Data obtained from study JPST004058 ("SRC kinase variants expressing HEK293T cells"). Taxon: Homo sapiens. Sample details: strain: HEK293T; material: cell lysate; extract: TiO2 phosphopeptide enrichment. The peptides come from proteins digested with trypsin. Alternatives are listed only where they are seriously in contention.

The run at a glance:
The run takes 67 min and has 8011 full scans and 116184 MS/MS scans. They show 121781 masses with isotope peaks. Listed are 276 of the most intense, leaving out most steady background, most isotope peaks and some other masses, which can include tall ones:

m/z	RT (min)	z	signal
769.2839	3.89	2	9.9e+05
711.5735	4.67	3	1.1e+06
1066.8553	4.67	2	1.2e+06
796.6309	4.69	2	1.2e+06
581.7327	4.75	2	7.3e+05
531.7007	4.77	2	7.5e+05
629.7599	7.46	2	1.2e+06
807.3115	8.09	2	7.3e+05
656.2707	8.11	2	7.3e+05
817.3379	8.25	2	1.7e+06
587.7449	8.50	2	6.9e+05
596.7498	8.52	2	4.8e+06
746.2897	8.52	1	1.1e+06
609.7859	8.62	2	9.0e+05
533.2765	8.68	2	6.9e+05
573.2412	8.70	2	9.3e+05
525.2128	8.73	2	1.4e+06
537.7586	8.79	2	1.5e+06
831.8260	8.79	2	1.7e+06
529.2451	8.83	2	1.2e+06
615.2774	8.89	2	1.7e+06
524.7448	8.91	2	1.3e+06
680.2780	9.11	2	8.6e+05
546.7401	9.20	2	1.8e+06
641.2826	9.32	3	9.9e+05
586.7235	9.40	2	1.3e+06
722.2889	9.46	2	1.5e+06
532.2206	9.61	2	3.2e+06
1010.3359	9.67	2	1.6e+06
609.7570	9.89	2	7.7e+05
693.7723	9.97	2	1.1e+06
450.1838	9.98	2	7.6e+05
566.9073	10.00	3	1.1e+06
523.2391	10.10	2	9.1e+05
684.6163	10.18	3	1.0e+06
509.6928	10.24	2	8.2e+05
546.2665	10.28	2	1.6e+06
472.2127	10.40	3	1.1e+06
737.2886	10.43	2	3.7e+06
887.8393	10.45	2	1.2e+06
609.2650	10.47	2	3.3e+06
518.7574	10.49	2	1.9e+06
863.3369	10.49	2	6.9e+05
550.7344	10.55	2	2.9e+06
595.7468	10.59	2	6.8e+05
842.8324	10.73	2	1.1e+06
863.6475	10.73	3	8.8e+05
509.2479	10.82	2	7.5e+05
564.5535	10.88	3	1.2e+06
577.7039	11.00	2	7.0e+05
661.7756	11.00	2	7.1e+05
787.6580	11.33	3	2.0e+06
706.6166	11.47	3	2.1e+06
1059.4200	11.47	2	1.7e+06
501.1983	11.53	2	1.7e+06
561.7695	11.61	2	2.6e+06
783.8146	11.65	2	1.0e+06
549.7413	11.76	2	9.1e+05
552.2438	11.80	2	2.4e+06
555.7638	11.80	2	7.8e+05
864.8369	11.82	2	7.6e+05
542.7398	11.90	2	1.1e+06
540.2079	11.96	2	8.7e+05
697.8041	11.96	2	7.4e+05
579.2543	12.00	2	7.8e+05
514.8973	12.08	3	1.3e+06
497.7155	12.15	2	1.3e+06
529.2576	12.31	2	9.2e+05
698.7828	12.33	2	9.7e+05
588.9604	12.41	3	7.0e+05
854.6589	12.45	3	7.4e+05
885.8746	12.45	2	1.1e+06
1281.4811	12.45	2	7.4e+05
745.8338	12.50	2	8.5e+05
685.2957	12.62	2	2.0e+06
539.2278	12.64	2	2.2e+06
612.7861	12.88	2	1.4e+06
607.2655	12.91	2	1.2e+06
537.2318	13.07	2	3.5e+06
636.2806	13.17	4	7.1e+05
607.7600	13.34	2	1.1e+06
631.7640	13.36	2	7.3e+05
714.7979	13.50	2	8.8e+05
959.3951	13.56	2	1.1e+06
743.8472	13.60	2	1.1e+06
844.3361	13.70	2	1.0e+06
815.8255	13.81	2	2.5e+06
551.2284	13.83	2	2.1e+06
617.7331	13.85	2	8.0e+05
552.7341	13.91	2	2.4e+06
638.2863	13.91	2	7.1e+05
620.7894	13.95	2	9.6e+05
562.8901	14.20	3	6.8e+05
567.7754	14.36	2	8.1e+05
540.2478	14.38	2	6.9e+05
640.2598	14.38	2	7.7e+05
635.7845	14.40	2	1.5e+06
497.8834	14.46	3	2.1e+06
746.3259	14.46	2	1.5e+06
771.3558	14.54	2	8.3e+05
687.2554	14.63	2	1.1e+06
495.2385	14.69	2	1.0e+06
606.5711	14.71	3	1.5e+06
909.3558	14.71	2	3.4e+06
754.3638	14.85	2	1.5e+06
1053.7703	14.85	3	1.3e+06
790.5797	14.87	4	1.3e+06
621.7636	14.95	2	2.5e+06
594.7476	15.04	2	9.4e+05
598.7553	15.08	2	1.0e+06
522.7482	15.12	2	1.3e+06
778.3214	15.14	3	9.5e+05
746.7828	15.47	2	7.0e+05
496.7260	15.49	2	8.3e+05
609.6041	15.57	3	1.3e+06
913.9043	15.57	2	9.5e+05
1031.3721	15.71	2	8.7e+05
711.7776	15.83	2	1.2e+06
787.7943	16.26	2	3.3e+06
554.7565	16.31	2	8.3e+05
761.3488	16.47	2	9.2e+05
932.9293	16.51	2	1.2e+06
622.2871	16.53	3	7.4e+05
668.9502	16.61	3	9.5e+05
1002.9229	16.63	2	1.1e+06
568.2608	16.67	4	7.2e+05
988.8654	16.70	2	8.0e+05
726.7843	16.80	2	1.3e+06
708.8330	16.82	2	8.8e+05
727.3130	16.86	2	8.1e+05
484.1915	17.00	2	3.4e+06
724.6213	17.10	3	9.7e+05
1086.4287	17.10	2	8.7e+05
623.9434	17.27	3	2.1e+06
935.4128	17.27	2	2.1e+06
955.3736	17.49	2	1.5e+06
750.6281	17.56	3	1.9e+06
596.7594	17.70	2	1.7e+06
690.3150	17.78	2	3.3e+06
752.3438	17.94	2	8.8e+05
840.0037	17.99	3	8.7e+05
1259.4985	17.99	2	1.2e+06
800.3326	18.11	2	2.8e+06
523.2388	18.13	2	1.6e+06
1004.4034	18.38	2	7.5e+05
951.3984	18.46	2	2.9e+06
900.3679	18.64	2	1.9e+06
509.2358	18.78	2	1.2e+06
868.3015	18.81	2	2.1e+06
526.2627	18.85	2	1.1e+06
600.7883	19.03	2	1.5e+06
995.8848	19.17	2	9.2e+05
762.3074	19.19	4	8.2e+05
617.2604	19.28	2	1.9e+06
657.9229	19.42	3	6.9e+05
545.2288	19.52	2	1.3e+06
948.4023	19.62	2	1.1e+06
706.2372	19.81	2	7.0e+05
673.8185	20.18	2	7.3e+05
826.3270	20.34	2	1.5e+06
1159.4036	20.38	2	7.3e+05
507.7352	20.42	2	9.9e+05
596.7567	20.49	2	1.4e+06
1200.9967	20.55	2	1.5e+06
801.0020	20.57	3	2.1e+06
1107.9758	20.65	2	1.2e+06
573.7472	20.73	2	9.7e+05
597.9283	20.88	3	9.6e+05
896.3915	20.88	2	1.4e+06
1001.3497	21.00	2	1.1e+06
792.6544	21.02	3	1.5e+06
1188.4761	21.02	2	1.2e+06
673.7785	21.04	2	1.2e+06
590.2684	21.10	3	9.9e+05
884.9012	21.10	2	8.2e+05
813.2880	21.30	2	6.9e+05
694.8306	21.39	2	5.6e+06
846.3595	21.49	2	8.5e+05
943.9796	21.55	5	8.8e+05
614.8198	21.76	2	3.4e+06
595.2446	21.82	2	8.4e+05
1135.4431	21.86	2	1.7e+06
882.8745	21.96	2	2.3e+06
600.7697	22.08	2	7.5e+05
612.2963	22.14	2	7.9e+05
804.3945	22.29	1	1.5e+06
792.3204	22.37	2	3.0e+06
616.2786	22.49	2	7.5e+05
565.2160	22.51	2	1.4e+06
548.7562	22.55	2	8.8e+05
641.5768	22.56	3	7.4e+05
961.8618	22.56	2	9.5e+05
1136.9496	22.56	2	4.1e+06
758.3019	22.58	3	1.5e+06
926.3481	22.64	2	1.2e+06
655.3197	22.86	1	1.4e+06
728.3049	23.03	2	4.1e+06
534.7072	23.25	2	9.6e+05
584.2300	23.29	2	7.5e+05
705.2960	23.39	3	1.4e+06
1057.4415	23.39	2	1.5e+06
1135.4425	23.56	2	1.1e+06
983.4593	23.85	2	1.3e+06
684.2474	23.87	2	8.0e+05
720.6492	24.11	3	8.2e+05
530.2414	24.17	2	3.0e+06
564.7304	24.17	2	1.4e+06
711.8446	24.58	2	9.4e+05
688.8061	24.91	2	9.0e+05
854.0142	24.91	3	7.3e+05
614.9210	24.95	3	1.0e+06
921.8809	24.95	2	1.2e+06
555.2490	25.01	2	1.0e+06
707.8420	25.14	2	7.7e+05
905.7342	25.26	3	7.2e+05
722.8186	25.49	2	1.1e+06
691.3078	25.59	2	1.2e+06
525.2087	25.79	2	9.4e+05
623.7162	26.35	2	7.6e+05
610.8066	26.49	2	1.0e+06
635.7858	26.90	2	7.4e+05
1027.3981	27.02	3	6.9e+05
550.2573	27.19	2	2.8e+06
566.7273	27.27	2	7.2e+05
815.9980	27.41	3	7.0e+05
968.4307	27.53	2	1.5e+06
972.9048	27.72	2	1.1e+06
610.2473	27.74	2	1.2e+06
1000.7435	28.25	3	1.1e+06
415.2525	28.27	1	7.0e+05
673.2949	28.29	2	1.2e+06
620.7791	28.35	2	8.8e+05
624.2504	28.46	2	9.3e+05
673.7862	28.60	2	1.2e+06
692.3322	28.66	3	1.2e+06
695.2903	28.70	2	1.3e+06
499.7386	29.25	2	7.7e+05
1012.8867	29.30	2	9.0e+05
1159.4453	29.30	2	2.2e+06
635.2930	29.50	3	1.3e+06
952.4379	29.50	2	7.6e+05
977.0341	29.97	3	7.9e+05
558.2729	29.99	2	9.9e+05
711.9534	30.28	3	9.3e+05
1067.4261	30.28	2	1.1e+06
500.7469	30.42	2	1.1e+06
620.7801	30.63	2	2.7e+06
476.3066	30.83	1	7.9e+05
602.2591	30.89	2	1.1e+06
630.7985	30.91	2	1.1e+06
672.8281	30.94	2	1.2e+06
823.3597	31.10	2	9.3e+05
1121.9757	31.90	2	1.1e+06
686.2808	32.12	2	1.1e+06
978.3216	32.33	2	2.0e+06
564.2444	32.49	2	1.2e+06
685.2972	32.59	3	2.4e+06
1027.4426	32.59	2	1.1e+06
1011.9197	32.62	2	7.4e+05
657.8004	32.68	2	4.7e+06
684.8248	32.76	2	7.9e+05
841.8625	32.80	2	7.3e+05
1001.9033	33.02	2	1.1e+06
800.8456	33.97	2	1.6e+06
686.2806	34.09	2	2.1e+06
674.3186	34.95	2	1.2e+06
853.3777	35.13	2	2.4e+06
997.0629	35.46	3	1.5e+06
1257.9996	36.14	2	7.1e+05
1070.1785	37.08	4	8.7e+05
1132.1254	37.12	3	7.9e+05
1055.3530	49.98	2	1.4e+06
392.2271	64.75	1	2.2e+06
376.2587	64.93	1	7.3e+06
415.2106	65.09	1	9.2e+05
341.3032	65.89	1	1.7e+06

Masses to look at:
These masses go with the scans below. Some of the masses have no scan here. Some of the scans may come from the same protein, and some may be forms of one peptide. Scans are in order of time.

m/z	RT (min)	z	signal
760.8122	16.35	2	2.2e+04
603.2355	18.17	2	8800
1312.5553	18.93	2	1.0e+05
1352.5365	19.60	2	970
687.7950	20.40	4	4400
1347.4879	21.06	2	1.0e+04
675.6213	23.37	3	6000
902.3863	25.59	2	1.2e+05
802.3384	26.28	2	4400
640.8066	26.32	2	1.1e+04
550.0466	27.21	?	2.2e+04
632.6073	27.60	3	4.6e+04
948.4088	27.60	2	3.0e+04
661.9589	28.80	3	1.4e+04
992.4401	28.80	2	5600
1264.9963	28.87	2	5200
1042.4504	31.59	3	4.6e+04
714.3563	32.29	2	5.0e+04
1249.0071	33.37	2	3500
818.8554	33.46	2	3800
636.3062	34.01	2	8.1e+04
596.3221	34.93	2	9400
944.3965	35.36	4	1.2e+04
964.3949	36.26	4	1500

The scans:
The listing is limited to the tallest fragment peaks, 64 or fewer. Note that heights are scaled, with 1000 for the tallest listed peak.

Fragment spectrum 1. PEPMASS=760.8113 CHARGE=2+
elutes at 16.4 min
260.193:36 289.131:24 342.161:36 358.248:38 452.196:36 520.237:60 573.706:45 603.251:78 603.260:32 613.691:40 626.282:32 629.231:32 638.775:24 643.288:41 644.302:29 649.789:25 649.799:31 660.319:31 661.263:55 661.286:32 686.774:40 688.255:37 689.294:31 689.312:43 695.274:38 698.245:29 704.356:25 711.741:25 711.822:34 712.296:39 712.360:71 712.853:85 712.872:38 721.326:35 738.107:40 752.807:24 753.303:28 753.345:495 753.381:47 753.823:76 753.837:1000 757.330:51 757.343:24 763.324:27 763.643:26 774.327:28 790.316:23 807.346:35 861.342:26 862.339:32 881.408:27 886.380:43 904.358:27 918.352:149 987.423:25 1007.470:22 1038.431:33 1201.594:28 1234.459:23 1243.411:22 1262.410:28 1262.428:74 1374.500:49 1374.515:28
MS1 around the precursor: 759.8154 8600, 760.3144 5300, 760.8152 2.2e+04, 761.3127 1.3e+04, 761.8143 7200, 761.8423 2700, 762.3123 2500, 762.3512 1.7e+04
Suggested sequence: MRAEDGENY[Phospho]DIK (highly likely)
Protein: Tubulin-specific chaperone A (TBCA, O75347)
Peak annotations: {"y2": 260.193, "b3-NH3": 342.161, "b9++": 573.706, "b5": 603.260, "y11-NH3++": 686.774, "y11++": 695.274, "precursor-H3PO4++": 711.822, "y6": 861.342, "y7": 918.352, "b10-H2O": 1243.411, "b11": 1374.500}

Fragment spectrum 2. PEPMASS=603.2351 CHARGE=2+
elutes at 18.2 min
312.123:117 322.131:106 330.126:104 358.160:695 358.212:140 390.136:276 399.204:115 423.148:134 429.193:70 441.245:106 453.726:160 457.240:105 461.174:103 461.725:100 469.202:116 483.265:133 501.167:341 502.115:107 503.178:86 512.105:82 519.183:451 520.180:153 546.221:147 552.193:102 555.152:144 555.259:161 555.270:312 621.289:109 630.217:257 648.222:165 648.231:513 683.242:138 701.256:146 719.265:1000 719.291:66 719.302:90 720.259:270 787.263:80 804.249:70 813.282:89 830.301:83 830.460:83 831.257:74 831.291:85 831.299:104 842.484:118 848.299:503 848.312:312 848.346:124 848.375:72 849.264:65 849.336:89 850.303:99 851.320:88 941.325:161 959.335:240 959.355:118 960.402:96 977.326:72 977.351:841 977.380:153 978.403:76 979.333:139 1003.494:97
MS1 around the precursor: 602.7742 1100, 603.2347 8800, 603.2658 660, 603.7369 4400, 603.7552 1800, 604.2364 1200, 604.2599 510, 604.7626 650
Suggested sequence: DLEEAEEY[Phospho]K (almost certain)
Protein: Tubulin-specific chaperone A (TBCA, O75347)
Peak annotations: {"b3": 358.160, "y2": 390.136, "b4-H2O": 469.202, "y3-H2O": 501.167, "y3": 519.183, "y4-H2O": 630.217, "y4": 648.231, "y5-H2O": 701.256, "y5": 719.265, "y6-H2O": 830.301, "y6-NH3": 831.291, "y6": 848.312, "y7-H2O": 959.335, "y7": 977.351}

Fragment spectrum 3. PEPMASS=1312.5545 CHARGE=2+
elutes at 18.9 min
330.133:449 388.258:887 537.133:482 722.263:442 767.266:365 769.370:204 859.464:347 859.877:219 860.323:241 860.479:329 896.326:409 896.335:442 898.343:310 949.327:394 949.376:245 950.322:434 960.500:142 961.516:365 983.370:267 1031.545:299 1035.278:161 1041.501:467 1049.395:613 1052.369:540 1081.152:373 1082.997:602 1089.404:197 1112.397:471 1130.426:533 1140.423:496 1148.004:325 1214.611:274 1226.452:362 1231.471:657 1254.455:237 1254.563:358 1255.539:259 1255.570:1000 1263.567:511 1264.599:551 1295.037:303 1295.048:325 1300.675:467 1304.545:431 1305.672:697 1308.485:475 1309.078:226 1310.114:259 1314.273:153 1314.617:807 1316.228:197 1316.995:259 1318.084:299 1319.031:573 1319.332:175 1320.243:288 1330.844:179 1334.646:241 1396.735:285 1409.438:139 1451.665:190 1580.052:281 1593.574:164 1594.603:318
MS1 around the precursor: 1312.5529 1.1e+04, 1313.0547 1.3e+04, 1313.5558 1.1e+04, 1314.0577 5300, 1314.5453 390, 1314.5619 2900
Suggested sequence: MAEESSSSSSSSS[Phospho]PTAATSQQQQLK (about even) or MAEESSSSSSSS[Phospho]SPTAATSQQQQLK (less likely) or MAEESSSSSSS[Phospho]SSPTAATSQQQQLK (less likely) or MAEESSSSSS[Phospho]SSSPTAATSQQQQLK (less likely)
Protein: Cullin-4B (CUL4B, Q13620), if the peptide is right
Peak annotations (first sequence): {"y3": 388.258, "b7": 722.263, "y7": 859.464, "b9": 896.326, "y8": 960.500, "b10": 983.370, "y9": 1031.545, "b11-H2O": 1052.369, "b13-H3PO4": 1226.452, "precursor-H3PO4++": 1263.567, "y12": 1300.675, "b16": 1593.574}

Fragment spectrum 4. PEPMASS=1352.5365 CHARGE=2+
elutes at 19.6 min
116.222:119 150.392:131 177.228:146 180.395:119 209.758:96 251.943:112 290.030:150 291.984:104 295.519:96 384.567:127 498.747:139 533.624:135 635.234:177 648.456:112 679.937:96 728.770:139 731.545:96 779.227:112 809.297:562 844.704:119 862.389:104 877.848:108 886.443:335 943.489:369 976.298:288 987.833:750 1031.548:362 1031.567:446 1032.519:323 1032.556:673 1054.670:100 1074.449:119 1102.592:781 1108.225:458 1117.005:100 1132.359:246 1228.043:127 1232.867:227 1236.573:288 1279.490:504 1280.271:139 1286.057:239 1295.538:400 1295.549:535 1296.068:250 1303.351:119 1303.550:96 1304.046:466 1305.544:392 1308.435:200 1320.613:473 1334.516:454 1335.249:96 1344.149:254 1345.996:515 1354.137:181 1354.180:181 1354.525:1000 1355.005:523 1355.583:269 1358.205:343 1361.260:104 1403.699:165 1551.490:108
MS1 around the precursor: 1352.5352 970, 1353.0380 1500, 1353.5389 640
Suggested sequence: MAEESSSSS[Phospho]SSSS[Phospho]PTAATSQQQQLK (less likely) or MAEESSSSSS[Phospho]SSS[Phospho]PTAATSQQQQLK (less likely) or MAEESSSSSSSS[Phospho]S[Phospho]PTAATSQQQQLK (less likely) or MAEESSSS[Phospho]SSSSS[Phospho]PTAATSQQQQLK (less likely)
Protein: Cullin-4B (CUL4B, Q13620), if the peptide is right
Peak annotations (first sequence): {"b6": 635.234, "b8": 809.297, "y8-NH3": 943.489, "b9": 976.298, "y9": 1031.548, "y10": 1102.592, "b11-H2O": 1132.359, "precursor-H3PO4++": 1303.550}

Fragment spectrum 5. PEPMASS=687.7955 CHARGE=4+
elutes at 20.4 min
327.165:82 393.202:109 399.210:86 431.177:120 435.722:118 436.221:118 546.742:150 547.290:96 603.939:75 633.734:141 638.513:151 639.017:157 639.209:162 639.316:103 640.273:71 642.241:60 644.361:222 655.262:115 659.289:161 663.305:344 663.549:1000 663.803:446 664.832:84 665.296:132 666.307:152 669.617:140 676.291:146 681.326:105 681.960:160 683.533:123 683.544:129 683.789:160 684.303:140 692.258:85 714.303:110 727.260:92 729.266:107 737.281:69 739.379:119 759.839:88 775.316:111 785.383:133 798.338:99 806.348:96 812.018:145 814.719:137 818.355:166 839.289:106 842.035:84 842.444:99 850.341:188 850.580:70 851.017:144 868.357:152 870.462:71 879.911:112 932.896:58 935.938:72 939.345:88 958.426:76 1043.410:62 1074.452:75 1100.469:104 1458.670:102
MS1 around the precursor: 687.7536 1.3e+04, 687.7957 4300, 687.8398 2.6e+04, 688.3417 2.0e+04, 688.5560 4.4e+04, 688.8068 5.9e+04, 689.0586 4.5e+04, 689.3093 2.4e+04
Suggested sequence: KAPS[Phospho]ASDSDS[Phospho]KADSDGAKPEPVAMAR (less likely) or KAPSAS[Phospho]DSDS[Phospho]KADSDGAKPEPVAMAR (less likely) or KAPSAS[Phospho]DS[Phospho]DSKADSDGAKPEPVAMAR (less likely)
Protein: Hepatoma-derived growth factor-related protein 2 (HDGFL2, Q7Z4V5), if the peptide is right
Peak annotations (first sequence): {"y8++": 435.722, "y8++ M+1": 436.221, "y5": 547.290, "y17+++": 603.939, "b7-H3PO4": 639.316, "y6": 644.361, "precursor-H3PO4++++": 663.305, "precursor-H3PO4++++ M+1": 663.549, "precursor-H3PO4++++ M+2": 663.803, "y13++": 664.832, "precursor-NH3++++": 683.533, "precursor-NH3++++ M+1": 683.789, "b7": 737.281, "y24+++": 850.341, "y8": 870.462, "b9": 939.345}

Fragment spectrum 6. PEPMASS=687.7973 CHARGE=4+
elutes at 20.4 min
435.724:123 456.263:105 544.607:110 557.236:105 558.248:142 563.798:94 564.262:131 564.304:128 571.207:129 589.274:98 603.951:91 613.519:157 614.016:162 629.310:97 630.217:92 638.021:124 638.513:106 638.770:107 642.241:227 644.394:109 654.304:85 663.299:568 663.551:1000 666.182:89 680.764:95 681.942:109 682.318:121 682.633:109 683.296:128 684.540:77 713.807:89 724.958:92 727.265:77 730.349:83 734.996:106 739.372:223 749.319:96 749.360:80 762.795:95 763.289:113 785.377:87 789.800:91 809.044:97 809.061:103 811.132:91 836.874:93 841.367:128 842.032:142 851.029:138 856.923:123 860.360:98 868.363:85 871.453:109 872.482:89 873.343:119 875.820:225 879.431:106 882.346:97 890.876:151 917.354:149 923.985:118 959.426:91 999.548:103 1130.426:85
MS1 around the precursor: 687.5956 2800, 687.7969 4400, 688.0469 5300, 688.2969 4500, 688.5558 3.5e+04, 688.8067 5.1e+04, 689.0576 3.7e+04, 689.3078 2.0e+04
Suggested sequence: KAPSASDS[Phospho]DSKADS[Phospho]DGAKPEPVAMAR (less likely) or KAPSASDS[Phospho]DS[Phospho]KADSDGAKPEPVAMAR (less likely) or KAPS[Phospho]ASDSDSKADS[Phospho]DGAKPEPVAMAR (less likely) or KAPS[Phospho]ASDSDS[Phospho]KADSDGAKPEPVAMAR (less likely)
Protein: Hepatoma-derived growth factor-related protein 2 (HDGFL2, Q7Z4V5), if the peptide is right
Peak annotations (first sequence): {"y8++": 435.724, "y11++": 563.798, "b12-H3PO4++": 564.262, "y11++ M+1": 564.304, "y17+++": 603.951, "precursor-H3PO4++++": 663.299, "precursor-H3PO4++++ M+1": 663.551, "precursor-H2O++++": 683.296, "b15-H3PO4++": 762.795, "b9-H3PO4": 841.367, "b17++": 875.820, "b18-H3PO4++": 890.876}

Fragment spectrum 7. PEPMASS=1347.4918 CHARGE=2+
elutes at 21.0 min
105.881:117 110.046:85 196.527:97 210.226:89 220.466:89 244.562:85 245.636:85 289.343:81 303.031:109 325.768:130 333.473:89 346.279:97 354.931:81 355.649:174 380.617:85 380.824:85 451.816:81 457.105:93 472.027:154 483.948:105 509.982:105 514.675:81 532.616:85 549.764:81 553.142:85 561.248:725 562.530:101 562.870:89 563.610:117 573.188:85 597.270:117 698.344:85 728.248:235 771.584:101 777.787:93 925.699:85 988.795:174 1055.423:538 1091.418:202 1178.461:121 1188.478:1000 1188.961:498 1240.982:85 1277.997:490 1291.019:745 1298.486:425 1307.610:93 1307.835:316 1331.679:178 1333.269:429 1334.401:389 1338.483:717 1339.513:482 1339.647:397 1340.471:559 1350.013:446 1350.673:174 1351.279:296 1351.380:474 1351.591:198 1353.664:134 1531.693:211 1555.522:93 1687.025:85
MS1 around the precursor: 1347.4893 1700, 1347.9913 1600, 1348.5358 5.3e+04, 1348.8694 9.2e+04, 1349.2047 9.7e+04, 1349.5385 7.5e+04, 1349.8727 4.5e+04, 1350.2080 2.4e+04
Suggested sequence: VSTGDTS[Phospho]PC[Carbamidomethyl]GTEEDSSPAS[Phospho]PMHER (less likely) or VS[Phospho]TGDTSPC[Carbamidomethyl]GTEEDSSPAS[Phospho]PMHER (less likely) or VSTGDTSPC[Carbamidomethyl]GTEEDS[Phospho]SPAS[Phospho]PMHER (less likely) or VSTGDTS[Phospho]PC[Carbamidomethyl]GTEEDSS[Phospho]PASPMHER (less likely)
Protein: Uncharacterized protein KIAA0930 (KIAA0930, Q6ICG6), if the peptide is right
Peak annotations (first sequence): {"b6": 561.248, "b7": 728.248, "y9": 1091.418, "y10": 1178.461, "precursor-H3PO4++": 1298.486, "precursor-H2O++": 1338.483}

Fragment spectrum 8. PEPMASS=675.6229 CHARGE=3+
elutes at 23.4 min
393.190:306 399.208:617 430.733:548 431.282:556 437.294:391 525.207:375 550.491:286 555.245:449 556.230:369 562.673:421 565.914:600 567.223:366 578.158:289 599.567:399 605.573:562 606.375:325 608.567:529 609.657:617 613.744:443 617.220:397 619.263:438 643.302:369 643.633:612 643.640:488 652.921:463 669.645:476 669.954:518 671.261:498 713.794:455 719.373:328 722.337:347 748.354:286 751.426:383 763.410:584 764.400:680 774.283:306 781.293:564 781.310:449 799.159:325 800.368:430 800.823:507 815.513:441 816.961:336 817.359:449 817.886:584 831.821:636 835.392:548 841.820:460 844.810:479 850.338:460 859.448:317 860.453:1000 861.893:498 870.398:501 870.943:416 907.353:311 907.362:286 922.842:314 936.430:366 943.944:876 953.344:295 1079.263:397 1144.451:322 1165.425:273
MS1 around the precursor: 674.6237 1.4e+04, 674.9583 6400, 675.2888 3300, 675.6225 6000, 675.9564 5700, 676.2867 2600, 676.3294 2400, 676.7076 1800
Suggested sequence: VLNHGYDDDNHDY[Phospho]IVR (highly likely)
Protein: Dual specificity tyrosine-phosphorylation-regulated kinase 1B (DYRK1B, Q9Y463)
Peak annotations: {"y8++": 556.230, "y9++": 613.744, "precursor-NH3+++": 669.954, "y10++": 671.261, "y12++": 781.293}

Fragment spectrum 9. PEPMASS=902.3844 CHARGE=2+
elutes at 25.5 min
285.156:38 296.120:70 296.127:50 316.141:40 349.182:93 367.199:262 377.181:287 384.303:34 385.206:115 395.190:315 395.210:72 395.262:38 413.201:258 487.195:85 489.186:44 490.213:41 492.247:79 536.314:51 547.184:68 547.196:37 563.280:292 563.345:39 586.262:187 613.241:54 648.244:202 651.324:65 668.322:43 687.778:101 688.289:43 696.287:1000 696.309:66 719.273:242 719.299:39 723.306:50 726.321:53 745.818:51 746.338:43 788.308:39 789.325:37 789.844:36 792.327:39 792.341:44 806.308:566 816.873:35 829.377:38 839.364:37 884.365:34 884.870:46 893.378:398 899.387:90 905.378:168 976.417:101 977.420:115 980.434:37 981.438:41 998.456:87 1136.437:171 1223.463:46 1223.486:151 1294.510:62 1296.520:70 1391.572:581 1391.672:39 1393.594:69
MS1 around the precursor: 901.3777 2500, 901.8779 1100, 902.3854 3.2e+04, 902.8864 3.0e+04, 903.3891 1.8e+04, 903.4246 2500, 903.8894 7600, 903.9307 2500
Suggested sequence: EPSVPASC[Carbamidomethyl]AVSATY[Phospho]ER (almost certain)
Protein: La-related protein 4B (LARP4B, Q92615)
Peak annotations: {"b3-H2O": 296.127, "a4": 385.206, "b4-H2O": 395.190, "b4": 413.201, "int PASC[Carbamidomethyl]A": 487.195, "b5-H2O": 492.247, "y3": 547.196, "b6-H2O": 563.280, "int PASC[Carbamidomethyl]AV": 586.262, "y4": 648.244, "b7": 668.322, "y12-NH3++": 687.778, "y12++": 696.287, "y5": 719.273, "y13++": 745.818, "y6-H2O": 788.308, "y14++": 789.325, "y6": 806.308, "precursor-H2O++": 893.378, "b9": 899.387, "y7": 905.378, "y8": 976.417, "y8 M+1": 977.420, "b10-H2O": 980.434, "b10-H2O M+1": 981.438, "b10": 998.456, "y9": 1136.437, "y10": 1223.486, "y11": 1294.510, "y12": 1391.572}

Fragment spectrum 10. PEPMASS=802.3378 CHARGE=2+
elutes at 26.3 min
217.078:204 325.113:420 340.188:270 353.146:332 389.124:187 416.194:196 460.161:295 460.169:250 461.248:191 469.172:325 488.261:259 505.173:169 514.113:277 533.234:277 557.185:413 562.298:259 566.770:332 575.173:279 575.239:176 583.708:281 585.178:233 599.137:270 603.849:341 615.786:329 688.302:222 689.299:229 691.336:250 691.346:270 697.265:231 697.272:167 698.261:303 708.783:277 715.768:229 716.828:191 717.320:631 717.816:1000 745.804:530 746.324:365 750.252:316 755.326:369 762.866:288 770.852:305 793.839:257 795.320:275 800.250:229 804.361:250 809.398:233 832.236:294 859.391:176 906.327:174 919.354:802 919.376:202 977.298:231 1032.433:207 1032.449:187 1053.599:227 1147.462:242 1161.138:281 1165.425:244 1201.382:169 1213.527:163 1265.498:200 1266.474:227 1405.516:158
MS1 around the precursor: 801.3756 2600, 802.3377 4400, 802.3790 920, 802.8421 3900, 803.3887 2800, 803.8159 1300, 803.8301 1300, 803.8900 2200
Suggested sequence: LPENY[Phospho]TDETWQK (more likely than not) or LPENYT[Phospho]DETWQK (less likely)
Protein: Cullin-4B (CUL4B, Q13620)
Peak annotations (first sequence): {"b3": 340.188, "y3": 461.248, "y4": 562.298, "y5": 691.346, "b5": 697.265, "y10++": 697.272, "y11++": 745.804, "precursor-NH3++": 793.839}

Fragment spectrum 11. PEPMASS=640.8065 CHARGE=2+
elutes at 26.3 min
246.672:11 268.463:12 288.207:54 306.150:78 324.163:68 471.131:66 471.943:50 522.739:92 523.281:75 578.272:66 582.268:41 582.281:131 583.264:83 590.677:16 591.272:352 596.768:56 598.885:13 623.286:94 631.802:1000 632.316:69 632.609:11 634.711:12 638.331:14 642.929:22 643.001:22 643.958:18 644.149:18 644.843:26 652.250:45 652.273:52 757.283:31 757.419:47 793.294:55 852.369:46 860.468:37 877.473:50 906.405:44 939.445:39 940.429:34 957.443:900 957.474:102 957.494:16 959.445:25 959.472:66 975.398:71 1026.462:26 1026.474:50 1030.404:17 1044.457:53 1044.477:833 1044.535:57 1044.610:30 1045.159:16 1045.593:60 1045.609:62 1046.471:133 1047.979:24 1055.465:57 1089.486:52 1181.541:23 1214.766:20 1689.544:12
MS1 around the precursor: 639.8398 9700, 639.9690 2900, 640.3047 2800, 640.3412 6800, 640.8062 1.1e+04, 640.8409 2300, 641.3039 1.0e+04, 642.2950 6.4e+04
Suggested sequence: VHSPY[Phospho]EISIR (almost certain)
Protein: Synaptosomal-associated protein 47 (SNAP47, Q5SQN1)
Peak annotations: {"y2": 288.207, "b3": 324.163, "y8++": 522.739, "y9-H2O++": 582.268, "y9++": 591.272, "precursor-H2O++": 631.802, "b6": 793.294, "y7-H2O": 939.445, "y7-NH3": 940.429, "y7": 957.443, "b8-H2O": 975.398, "y8-H2O": 1026.462, "y8": 1044.477, "y9": 1181.541}

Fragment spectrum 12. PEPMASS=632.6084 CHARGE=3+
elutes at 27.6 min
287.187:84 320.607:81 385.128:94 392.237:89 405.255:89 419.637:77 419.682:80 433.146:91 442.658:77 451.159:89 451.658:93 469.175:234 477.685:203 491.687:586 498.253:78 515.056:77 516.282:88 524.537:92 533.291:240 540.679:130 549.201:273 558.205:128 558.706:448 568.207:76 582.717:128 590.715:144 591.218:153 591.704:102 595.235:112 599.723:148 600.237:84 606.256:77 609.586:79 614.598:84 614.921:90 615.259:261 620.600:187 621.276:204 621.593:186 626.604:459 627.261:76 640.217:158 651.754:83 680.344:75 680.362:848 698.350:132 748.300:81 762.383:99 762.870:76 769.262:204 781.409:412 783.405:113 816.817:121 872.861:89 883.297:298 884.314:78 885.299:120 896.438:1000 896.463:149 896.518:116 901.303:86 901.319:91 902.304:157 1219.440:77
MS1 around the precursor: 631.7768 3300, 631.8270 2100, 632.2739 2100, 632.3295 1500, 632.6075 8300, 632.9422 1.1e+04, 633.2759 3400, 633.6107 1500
Suggested sequence: EY[Phospho]ERENVDTFEASVK (highly likely)
Protein: Serine/threonine-protein kinase PRP4 homolog (PRP4K, Q13523)
Peak annotations: {"b4-H2O++": 320.607, "b5-H2O++": 385.128, "b6++": 451.159, "b6++ M+1": 451.658, "b7-H2O++": 491.687, "y9++": 498.253, "y5": 533.291, "b8-H2O++": 549.201, "b8++": 558.205, "b9-H2O++": 599.723, "precursor-H2O+++": 626.604, "b4-H2O": 640.217, "y6": 680.362, "y13++": 762.383, "b5-H2O": 769.262, "y7": 781.409, "b13-H2O++": 816.817, "b6-H2O": 883.297, "y8": 896.438, "b6": 901.303}

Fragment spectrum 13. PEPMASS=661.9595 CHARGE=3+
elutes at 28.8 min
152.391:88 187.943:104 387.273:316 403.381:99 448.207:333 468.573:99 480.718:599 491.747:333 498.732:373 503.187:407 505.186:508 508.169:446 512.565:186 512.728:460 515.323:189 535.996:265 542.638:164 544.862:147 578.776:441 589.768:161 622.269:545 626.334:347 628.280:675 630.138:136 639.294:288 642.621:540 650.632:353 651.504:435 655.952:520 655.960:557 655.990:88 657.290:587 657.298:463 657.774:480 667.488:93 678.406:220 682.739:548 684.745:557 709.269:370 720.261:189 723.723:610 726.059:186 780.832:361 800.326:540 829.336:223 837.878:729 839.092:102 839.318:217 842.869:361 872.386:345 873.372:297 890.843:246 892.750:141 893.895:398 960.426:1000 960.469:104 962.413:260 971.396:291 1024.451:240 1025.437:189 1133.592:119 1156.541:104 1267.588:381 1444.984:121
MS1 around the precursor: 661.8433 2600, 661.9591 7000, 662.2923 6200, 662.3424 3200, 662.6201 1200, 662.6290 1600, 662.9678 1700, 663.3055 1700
Suggested sequence: TPTY[Phospho]REPVSDY[Phospho]QVLR (more likely than not) or T[Phospho]PTYREPVSDY[Phospho]QVLR (less likely)
Protein: Transcription initiation factor TFIID subunit 8 (TAF8, Q7Z7C8)
Peak annotations (first sequence): {"y3": 387.273, "y7++": 480.718, "b8++": 512.728, "y4": 515.323, "y9++": 578.776, "y14+++": 628.280, "precursor-H2O+++": 655.952, "y12++": 842.869, "y6": 873.372, "y7": 960.426, "b8": 1024.451, "y9": 1156.541, "y10-H2O": 1267.588}

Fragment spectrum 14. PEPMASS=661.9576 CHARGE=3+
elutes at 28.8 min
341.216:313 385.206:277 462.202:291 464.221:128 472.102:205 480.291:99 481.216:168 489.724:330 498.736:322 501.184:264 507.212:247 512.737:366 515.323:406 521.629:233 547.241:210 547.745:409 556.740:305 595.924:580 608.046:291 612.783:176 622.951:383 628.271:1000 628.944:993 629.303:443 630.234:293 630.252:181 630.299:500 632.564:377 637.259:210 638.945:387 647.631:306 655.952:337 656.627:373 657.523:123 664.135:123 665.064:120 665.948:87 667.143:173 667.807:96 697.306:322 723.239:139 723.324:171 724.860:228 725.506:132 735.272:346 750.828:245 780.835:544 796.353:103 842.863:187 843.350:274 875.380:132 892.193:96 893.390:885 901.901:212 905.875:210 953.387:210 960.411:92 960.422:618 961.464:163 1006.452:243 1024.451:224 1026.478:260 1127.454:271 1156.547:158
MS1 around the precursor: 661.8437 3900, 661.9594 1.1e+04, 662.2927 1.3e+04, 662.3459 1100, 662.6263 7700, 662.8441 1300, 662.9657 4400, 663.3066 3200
Suggested sequence: TPTY[Phospho]REPVSDY[Phospho]QVLR (highly likely)
Protein: Transcription initiation factor TFIID subunit 8 (TAF8, Q7Z7C8)
Peak annotations: {"int TY[Phospho]R": 501.184, "b8++": 512.737, "y4": 515.323, "b9-H2O++": 547.241, "y13+++": 595.924, "precursor-H3PO4+++": 629.303, "int TY[Phospho]RE": 630.234, "precursor-H2O+++": 655.952, "b11++": 735.272, "y12++": 842.863, "y13++": 893.390, "y7": 960.422, "b8-H2O": 1006.452, "b8": 1024.451, "y9": 1156.547}

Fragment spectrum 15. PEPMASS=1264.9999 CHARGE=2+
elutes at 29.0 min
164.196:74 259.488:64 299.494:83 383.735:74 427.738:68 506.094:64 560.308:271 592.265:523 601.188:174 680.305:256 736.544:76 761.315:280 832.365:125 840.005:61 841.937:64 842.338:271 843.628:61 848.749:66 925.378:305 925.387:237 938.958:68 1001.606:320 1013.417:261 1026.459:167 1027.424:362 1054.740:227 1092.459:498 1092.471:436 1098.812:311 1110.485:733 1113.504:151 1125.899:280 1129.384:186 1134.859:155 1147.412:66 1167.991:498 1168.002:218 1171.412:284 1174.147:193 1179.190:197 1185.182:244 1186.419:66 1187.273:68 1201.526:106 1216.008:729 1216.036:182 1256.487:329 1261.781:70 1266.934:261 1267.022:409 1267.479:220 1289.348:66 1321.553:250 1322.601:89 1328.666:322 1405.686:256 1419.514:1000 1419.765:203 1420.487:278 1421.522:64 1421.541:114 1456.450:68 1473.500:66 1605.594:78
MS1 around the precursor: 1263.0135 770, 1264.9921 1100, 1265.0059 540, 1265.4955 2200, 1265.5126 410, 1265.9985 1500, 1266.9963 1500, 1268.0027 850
Suggested sequence: YLAEDSNMSVPS[Phospho]EPSSPQSS[Phospho]TR (less likely) or YLAEDSNMSVPSEPS[Phospho]SPQSS[Phospho]TR (less likely) or YLAEDSNMSVPS[Phospho]EPSSPQS[Phospho]STR (less likely) or YLAEDSNMSVPSEPS[Phospho]SPQS[Phospho]STR (less likely)
Protein: Serine/threonine-protein kinase PRP4 homolog (PRP4K, Q13523), if the peptide is right
Peak annotations (first sequence): {"b5": 592.265, "y7": 842.338, "b10-H2O": 1092.471, "b10": 1110.485, "precursor-H3PO4++": 1216.008, "precursor-NH3++": 1256.487, "y12-H3PO4": 1321.553, "y12": 1419.514, "y14": 1605.594}

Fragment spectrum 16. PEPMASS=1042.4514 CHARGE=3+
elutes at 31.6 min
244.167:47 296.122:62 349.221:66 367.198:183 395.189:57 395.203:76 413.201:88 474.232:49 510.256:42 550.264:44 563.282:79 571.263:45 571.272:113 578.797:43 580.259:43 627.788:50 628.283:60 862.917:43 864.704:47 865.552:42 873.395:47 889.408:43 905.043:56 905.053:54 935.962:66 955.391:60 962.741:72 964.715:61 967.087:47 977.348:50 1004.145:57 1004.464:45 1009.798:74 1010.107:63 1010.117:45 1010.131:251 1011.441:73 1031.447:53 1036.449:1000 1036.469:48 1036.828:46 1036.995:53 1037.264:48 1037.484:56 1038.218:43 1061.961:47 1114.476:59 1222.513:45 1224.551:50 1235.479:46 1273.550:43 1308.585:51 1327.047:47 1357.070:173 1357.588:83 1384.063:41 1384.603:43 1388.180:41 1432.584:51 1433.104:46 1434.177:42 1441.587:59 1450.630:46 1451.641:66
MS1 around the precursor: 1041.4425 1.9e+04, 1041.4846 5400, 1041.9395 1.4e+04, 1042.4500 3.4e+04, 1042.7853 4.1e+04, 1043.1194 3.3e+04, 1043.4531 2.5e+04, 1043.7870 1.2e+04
Suggested sequence: EPSVPASC[Carbamidomethyl]AVSATYERS[Phospho]PS[Phospho]PAHLPDDPK (less likely) or EPSVPASC[Carbamidomethyl]AVSATY[Phospho]ERS[Phospho]PSPAHLPDDPK (less likely) or EPSVPASC[Carbamidomethyl]AVSATY[Phospho]ERSPS[Phospho]PAHLPDDPK (less likely)
Protein: La-related protein 4B (LARP4B, Q92615), if the peptide is right
Peak annotations (first sequence): {"y2": 244.167, "b3-H2O": 296.122, "b4-H2O": 395.189, "b4": 413.201, "b5": 510.256, "int TYER": 550.264, "b6-H2O": 563.282, "y5": 571.272, "y26+++": 967.087, "precursor-H3PO4+++": 1009.798, "precursor-H3PO4+++ M+1": 1010.131, "precursor-H2O+++": 1036.449, "y24++": 1357.070, "b25++": 1384.063, "b26-H2O++": 1432.584, "b26++": 1441.587}

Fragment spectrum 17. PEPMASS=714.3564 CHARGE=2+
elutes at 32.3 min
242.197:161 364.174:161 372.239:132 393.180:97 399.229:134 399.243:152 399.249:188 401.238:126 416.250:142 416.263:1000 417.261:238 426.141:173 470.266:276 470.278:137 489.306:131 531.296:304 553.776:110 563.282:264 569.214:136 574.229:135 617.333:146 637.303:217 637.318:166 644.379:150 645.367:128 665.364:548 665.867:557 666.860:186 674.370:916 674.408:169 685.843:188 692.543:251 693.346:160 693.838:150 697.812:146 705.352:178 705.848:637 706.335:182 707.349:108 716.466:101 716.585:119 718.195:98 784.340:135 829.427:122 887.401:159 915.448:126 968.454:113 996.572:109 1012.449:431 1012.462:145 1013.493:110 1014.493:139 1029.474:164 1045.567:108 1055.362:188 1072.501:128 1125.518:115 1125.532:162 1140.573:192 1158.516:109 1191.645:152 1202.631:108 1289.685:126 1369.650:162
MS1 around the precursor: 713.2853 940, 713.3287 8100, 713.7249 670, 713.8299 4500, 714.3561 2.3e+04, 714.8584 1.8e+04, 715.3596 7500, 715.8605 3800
Suggested sequence: RLEAAY[Phospho]LDLQR (almost certain)
Protein: Tubulin-specific chaperone A (TBCA, O75347)
Peak annotations: {"a2": 242.197, "b3": 399.229, "y3": 416.263, "b4": 470.278, "y4": 531.296, "y5": 644.379, "precursor-H3PO4++": 665.364, "precursor-H3PO4++ M+1": 665.867, "precursor-H2O++": 705.352, "precursor-NH3++": 705.848, "b6": 784.340, "y6": 887.401, "b8": 1012.449, "y8": 1029.474, "b9": 1125.532, "y9": 1158.516}

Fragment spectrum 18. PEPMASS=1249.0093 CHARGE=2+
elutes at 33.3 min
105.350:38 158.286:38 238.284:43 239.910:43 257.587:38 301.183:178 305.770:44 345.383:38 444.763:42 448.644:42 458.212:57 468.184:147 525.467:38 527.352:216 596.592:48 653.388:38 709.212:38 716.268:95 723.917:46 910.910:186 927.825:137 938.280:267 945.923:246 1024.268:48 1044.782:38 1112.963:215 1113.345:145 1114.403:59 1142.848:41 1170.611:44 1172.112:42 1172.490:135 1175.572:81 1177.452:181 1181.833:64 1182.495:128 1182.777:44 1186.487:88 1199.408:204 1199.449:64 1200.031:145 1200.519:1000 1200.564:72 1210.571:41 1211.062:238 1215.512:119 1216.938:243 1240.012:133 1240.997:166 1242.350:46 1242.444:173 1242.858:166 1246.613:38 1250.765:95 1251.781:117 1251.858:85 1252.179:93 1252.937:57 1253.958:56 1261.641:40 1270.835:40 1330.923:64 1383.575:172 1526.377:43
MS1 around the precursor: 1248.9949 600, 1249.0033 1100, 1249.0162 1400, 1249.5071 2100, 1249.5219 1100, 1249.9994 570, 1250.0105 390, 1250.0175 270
Suggested sequence: GPSSEGPEEEDGEGFSFKYS[Phospho]PGK (about even)
Protein: Matrix-remodeling-associated protein 7 (MXRA7, P84157), if the peptide is right
Peak annotations: {"y3": 301.183, "y4": 468.184, "b11": 1114.403, "precursor-H3PO4++": 1200.031, "precursor-H2O++": 1240.012, "y12": 1383.575}

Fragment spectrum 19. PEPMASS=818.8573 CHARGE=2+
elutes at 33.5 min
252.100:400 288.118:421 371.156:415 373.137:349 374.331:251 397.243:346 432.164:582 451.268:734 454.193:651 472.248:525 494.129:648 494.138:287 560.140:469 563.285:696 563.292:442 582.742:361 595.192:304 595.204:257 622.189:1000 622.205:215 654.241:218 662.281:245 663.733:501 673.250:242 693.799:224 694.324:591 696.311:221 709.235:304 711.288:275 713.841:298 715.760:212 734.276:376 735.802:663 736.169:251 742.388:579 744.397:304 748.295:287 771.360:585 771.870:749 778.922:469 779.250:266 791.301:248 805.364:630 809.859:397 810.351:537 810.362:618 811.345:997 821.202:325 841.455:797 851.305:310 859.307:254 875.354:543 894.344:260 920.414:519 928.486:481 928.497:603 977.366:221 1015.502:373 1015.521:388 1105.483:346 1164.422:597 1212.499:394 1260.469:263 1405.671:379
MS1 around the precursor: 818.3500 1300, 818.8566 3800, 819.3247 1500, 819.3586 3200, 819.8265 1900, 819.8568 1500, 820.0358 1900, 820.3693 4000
Suggested sequence: SYY[Phospho]QSSVQYLYR (highly likely) or SY[Phospho]YQSSVQYLYR (less likely)
Protein: Dynein axonemal assembly factor 5 (DNAAF5, Q86Y56)
Peak annotations (first sequence): {"y3": 451.268, "b3": 494.129, "y9-H2O++": 563.285, "b4": 622.189, "y10++": 693.799, "y5": 742.388, "precursor-H2O++": 809.859, "precursor-NH3++": 810.351, "precursor-H2O++ M+1": 810.362, "y6": 841.455, "y7": 928.486, "y8": 1015.521}

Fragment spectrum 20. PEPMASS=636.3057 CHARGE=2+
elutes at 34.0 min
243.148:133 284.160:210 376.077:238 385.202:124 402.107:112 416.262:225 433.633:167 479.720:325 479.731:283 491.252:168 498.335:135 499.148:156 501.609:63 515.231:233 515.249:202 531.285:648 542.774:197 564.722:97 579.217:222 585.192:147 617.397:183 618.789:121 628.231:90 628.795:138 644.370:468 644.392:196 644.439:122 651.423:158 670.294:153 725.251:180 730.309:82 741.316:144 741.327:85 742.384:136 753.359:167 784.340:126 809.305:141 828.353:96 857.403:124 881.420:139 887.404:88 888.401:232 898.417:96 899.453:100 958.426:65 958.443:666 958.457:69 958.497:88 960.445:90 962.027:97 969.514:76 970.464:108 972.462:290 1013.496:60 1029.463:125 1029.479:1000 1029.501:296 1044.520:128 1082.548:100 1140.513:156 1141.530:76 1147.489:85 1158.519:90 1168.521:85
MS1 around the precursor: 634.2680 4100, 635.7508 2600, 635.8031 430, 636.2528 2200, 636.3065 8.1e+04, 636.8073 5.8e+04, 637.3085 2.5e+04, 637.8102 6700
Against scan 17, this peptide measures about 156.10 Da lighter. Shared peaks include scan 17's y3, y4, y5, y6, y8 and y9. Moved by the same mass: scan 17's b6 to 628.231 (b5 here).
Suggested sequence: LEAAY[Phospho]LDLQR (almost certain)
Protein: Tubulin-specific chaperone A (TBCA, O75347)
Peak annotations: {"b4": 385.202, "y3": 416.262, "y7++": 479.720, "y8++": 515.249, "y4": 531.285, "b5": 628.231, "y5": 644.370, "b6": 741.327, "y6": 887.404, "y7": 958.443, "y8": 1029.479, "y9-H2O": 1140.513, "y9": 1158.519}

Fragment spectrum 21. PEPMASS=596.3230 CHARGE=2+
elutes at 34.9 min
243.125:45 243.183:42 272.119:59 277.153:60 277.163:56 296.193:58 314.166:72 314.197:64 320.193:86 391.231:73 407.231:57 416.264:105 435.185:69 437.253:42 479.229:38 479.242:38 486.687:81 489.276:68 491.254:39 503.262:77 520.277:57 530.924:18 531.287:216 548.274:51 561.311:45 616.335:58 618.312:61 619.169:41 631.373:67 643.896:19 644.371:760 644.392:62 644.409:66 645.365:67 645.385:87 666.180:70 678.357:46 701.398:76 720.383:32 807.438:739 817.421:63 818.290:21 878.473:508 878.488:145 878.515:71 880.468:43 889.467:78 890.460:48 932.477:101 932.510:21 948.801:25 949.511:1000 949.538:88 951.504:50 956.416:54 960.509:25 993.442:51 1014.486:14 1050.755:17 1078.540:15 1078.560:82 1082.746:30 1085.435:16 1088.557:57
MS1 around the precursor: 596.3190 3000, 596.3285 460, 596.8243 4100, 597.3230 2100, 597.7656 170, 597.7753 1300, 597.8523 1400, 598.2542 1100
Against scan 20, the neutral mass is about 79.97 Da lighter. Shared peaks include that scan's y3, y4 and y5. Shifted by that mass: that scan's b5 to 548.274, y6 to 807.438, y7 to 878.473, y8 to 949.511, y9 to 1078.560.
Suggested sequence: LEAAYLDLQR (almost certain)
Protein: Tubulin-specific chaperone A (TBCA, O75347)
Peak annotations: {"int YL": 277.153, "b3": 314.166, "y3": 416.264, "int EAAY": 435.185, "a5": 520.277, "y4": 531.287, "b5": 548.274, "y5": 644.371, "y6": 807.438, "y7": 878.473, "b8": 889.467, "y8-NH3": 932.477, "y8": 949.511, "y9": 1078.560}

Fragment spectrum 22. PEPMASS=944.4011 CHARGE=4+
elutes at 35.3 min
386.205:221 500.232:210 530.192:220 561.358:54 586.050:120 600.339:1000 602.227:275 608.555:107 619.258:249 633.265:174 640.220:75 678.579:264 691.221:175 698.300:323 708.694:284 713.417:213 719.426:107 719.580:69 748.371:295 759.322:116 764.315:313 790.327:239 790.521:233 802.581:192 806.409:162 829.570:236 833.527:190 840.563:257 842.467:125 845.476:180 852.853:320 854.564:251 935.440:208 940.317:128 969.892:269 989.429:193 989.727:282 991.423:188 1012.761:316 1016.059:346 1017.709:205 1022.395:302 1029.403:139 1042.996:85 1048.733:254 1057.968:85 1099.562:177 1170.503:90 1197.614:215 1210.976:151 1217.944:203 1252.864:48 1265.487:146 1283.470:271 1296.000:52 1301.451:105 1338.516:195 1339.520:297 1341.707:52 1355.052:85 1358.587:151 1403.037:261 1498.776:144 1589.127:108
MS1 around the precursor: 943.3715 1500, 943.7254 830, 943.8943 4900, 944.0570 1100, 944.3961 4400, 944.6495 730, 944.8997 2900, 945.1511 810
Suggested sequence: NGFPHPEPDC[Carbamidomethyl]NPSEAASEES[Phospho]NSEIEQEIPVEQK (less likely) or NGFPHPEPDC[Carbamidomethyl]NPSEAASEESNS[Phospho]EIEQEIPVEQK (less likely) or NGFPHPEPDC[Carbamidomethyl]NPS[Phospho]EAASEESNSEIEQEIPVEQK (less likely) or NGFPHPEPDC[Carbamidomethyl]NPSEAAS[Phospho]EESNSEIEQEIPVEQK (less likely)
Protein: Nucleolar RNA helicase 2 (DDX21, Q9NR30)
Peak annotations (first sequence): {"y3-H2O": 386.205, "int EIEQ": 500.232, "y5": 600.339, "b11++": 633.265, "y6": 713.417, "y14-H3PO4++": 806.409, "y7": 842.467, "y16-H3PO4++": 935.440, "b9": 991.423, "y9": 1099.562, "b11": 1265.487, "b24++": 1338.516, "y11": 1341.707, "b25++": 1403.037}

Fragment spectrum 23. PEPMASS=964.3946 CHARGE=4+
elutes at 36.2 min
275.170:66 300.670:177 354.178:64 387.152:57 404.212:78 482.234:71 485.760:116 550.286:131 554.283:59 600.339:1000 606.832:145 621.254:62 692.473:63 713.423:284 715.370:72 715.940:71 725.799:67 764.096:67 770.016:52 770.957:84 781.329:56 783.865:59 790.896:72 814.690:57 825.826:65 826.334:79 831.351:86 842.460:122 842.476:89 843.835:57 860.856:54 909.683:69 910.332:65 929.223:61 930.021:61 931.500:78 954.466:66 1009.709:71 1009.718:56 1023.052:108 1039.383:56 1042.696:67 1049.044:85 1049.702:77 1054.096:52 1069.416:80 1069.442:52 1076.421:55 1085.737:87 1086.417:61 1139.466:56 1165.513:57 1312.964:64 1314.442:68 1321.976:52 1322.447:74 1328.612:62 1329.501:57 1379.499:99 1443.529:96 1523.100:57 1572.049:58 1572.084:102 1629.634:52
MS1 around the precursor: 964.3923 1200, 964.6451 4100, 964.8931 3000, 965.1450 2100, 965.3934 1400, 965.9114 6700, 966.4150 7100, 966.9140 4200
Suggested sequence: NGFPHPEPDC[Carbamidomethyl]NPSEAASEES[Phospho]NS[Phospho]EIEQEIPVEQK (less likely) or NGFPHPEPDC[Carbamidomethyl]NPSEAAS[Phospho]EES[Phospho]NSEIEQEIPVEQK (less likely) or NGFPHPEPDC[Carbamidomethyl]NPSEAAS[Phospho]EESNS[Phospho]EIEQEIPVEQK (less likely) or NGFPHPEPDC[Carbamidomethyl]NPS[Phospho]EAAS[Phospho]EESNSEIEQEIPVEQK (less likely)
Protein: Nucleolar RNA helicase 2 (DDX21, Q9NR30), if the peptide is right
Peak annotations (first sequence): {"y2": 275.170, "y5++": 300.670, "int EQE": 387.152, "y3": 404.212, "y8++": 485.760, "y9++": 550.286, "y5": 600.339, "y10++": 606.832, "y6": 713.423, "y7": 842.460, "b16++": 860.856, "b23-H2O++": 1312.964, "b23++": 1321.976, "b24-H3PO4++": 1329.501}

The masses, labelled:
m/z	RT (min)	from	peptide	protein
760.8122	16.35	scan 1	MRAEDGENY[Phospho]DIK	TBCA
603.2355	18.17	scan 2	DLEEAEEY[Phospho]K	TBCA
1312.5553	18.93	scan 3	MAEESSSSSSSSS[Phospho]PTAATSQQQQLK (only a guess)	CUL4B, if the peptide is right
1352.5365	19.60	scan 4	MAEESSSSS[Phospho]SSSS[Phospho]PTAATSQQQQLK (only a guess)	CUL4B, if the peptide is right
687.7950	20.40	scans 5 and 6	KAPS[Phospho]ASDSDS[Phospho]KADSDGAKPEPVAMAR (only a guess)	HDGFL2, if the peptide is right
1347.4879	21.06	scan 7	VSTGDTS[Phospho]PC[Carbamidomethyl]GTEEDSSPAS[Phospho]PMHER (only a guess)	KIAA0930, if the peptide is right
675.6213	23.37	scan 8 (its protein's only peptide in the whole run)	VLNHGYDDDNHDY[Phospho]IVR	DYRK1B (rests on one peptide)
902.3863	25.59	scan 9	EPSVPASC[Carbamidomethyl]AVSATY[Phospho]ER	LARP4B
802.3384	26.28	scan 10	LPENY[Phospho]TDETWQK (site uncertain)	CUL4B
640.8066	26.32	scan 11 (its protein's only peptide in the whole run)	VHSPY[Phospho]EISIR	SNAP47 (rests on one peptide)
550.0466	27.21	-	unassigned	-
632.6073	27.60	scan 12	EY[Phospho]ERENVDTFEASVK	PRP4K
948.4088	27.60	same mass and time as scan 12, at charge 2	EY[Phospho]ERENVDTFEASVK	PRP4K
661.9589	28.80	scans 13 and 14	TPTY[Phospho]REPVSDY[Phospho]QVLR	TAF8
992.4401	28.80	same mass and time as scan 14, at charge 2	TPTY[Phospho]REPVSDY[Phospho]QVLR	TAF8
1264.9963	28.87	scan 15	YLAEDSNMSVPS[Phospho]EPSSPQSS[Phospho]TR (only a guess)	PRP4K, if the peptide is right
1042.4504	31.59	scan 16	EPSVPASC[Carbamidomethyl]AVSATYERS[Phospho]PS[Phospho]PAHLPDDPK (only a guess)	LARP4B, if the peptide is right
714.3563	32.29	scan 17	RLEAAY[Phospho]LDLQR	TBCA
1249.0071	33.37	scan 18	GPSSEGPEEEDGEGFSFKYS[Phospho]PGK (uncertain)	MXRA7, if the peptide is right
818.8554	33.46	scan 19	SYY[Phospho]QSSVQYLYR (site uncertain)	DNAAF5
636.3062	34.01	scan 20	LEAAY[Phospho]LDLQR	TBCA
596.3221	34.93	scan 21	LEAAYLDLQR	TBCA
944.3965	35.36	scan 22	NGFPHPEPDC[Carbamidomethyl]NPSEAASEES[Phospho]NSEIEQEIPVEQK (site uncertain)	DDX21
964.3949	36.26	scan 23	NGFPHPEPDC[Carbamidomethyl]NPSEAASEES[Phospho]NS[Phospho]EIEQEIPVEQK (only a guess)	DDX21, if the peptide is right

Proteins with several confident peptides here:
- Scans 1, 2, 17, 20 and 21: 4 peptides of Tubulin-specific chaperone A (TBCA, O75347). These scans cover residues 40-51, 70-80 and 87-95 of its 108 residues.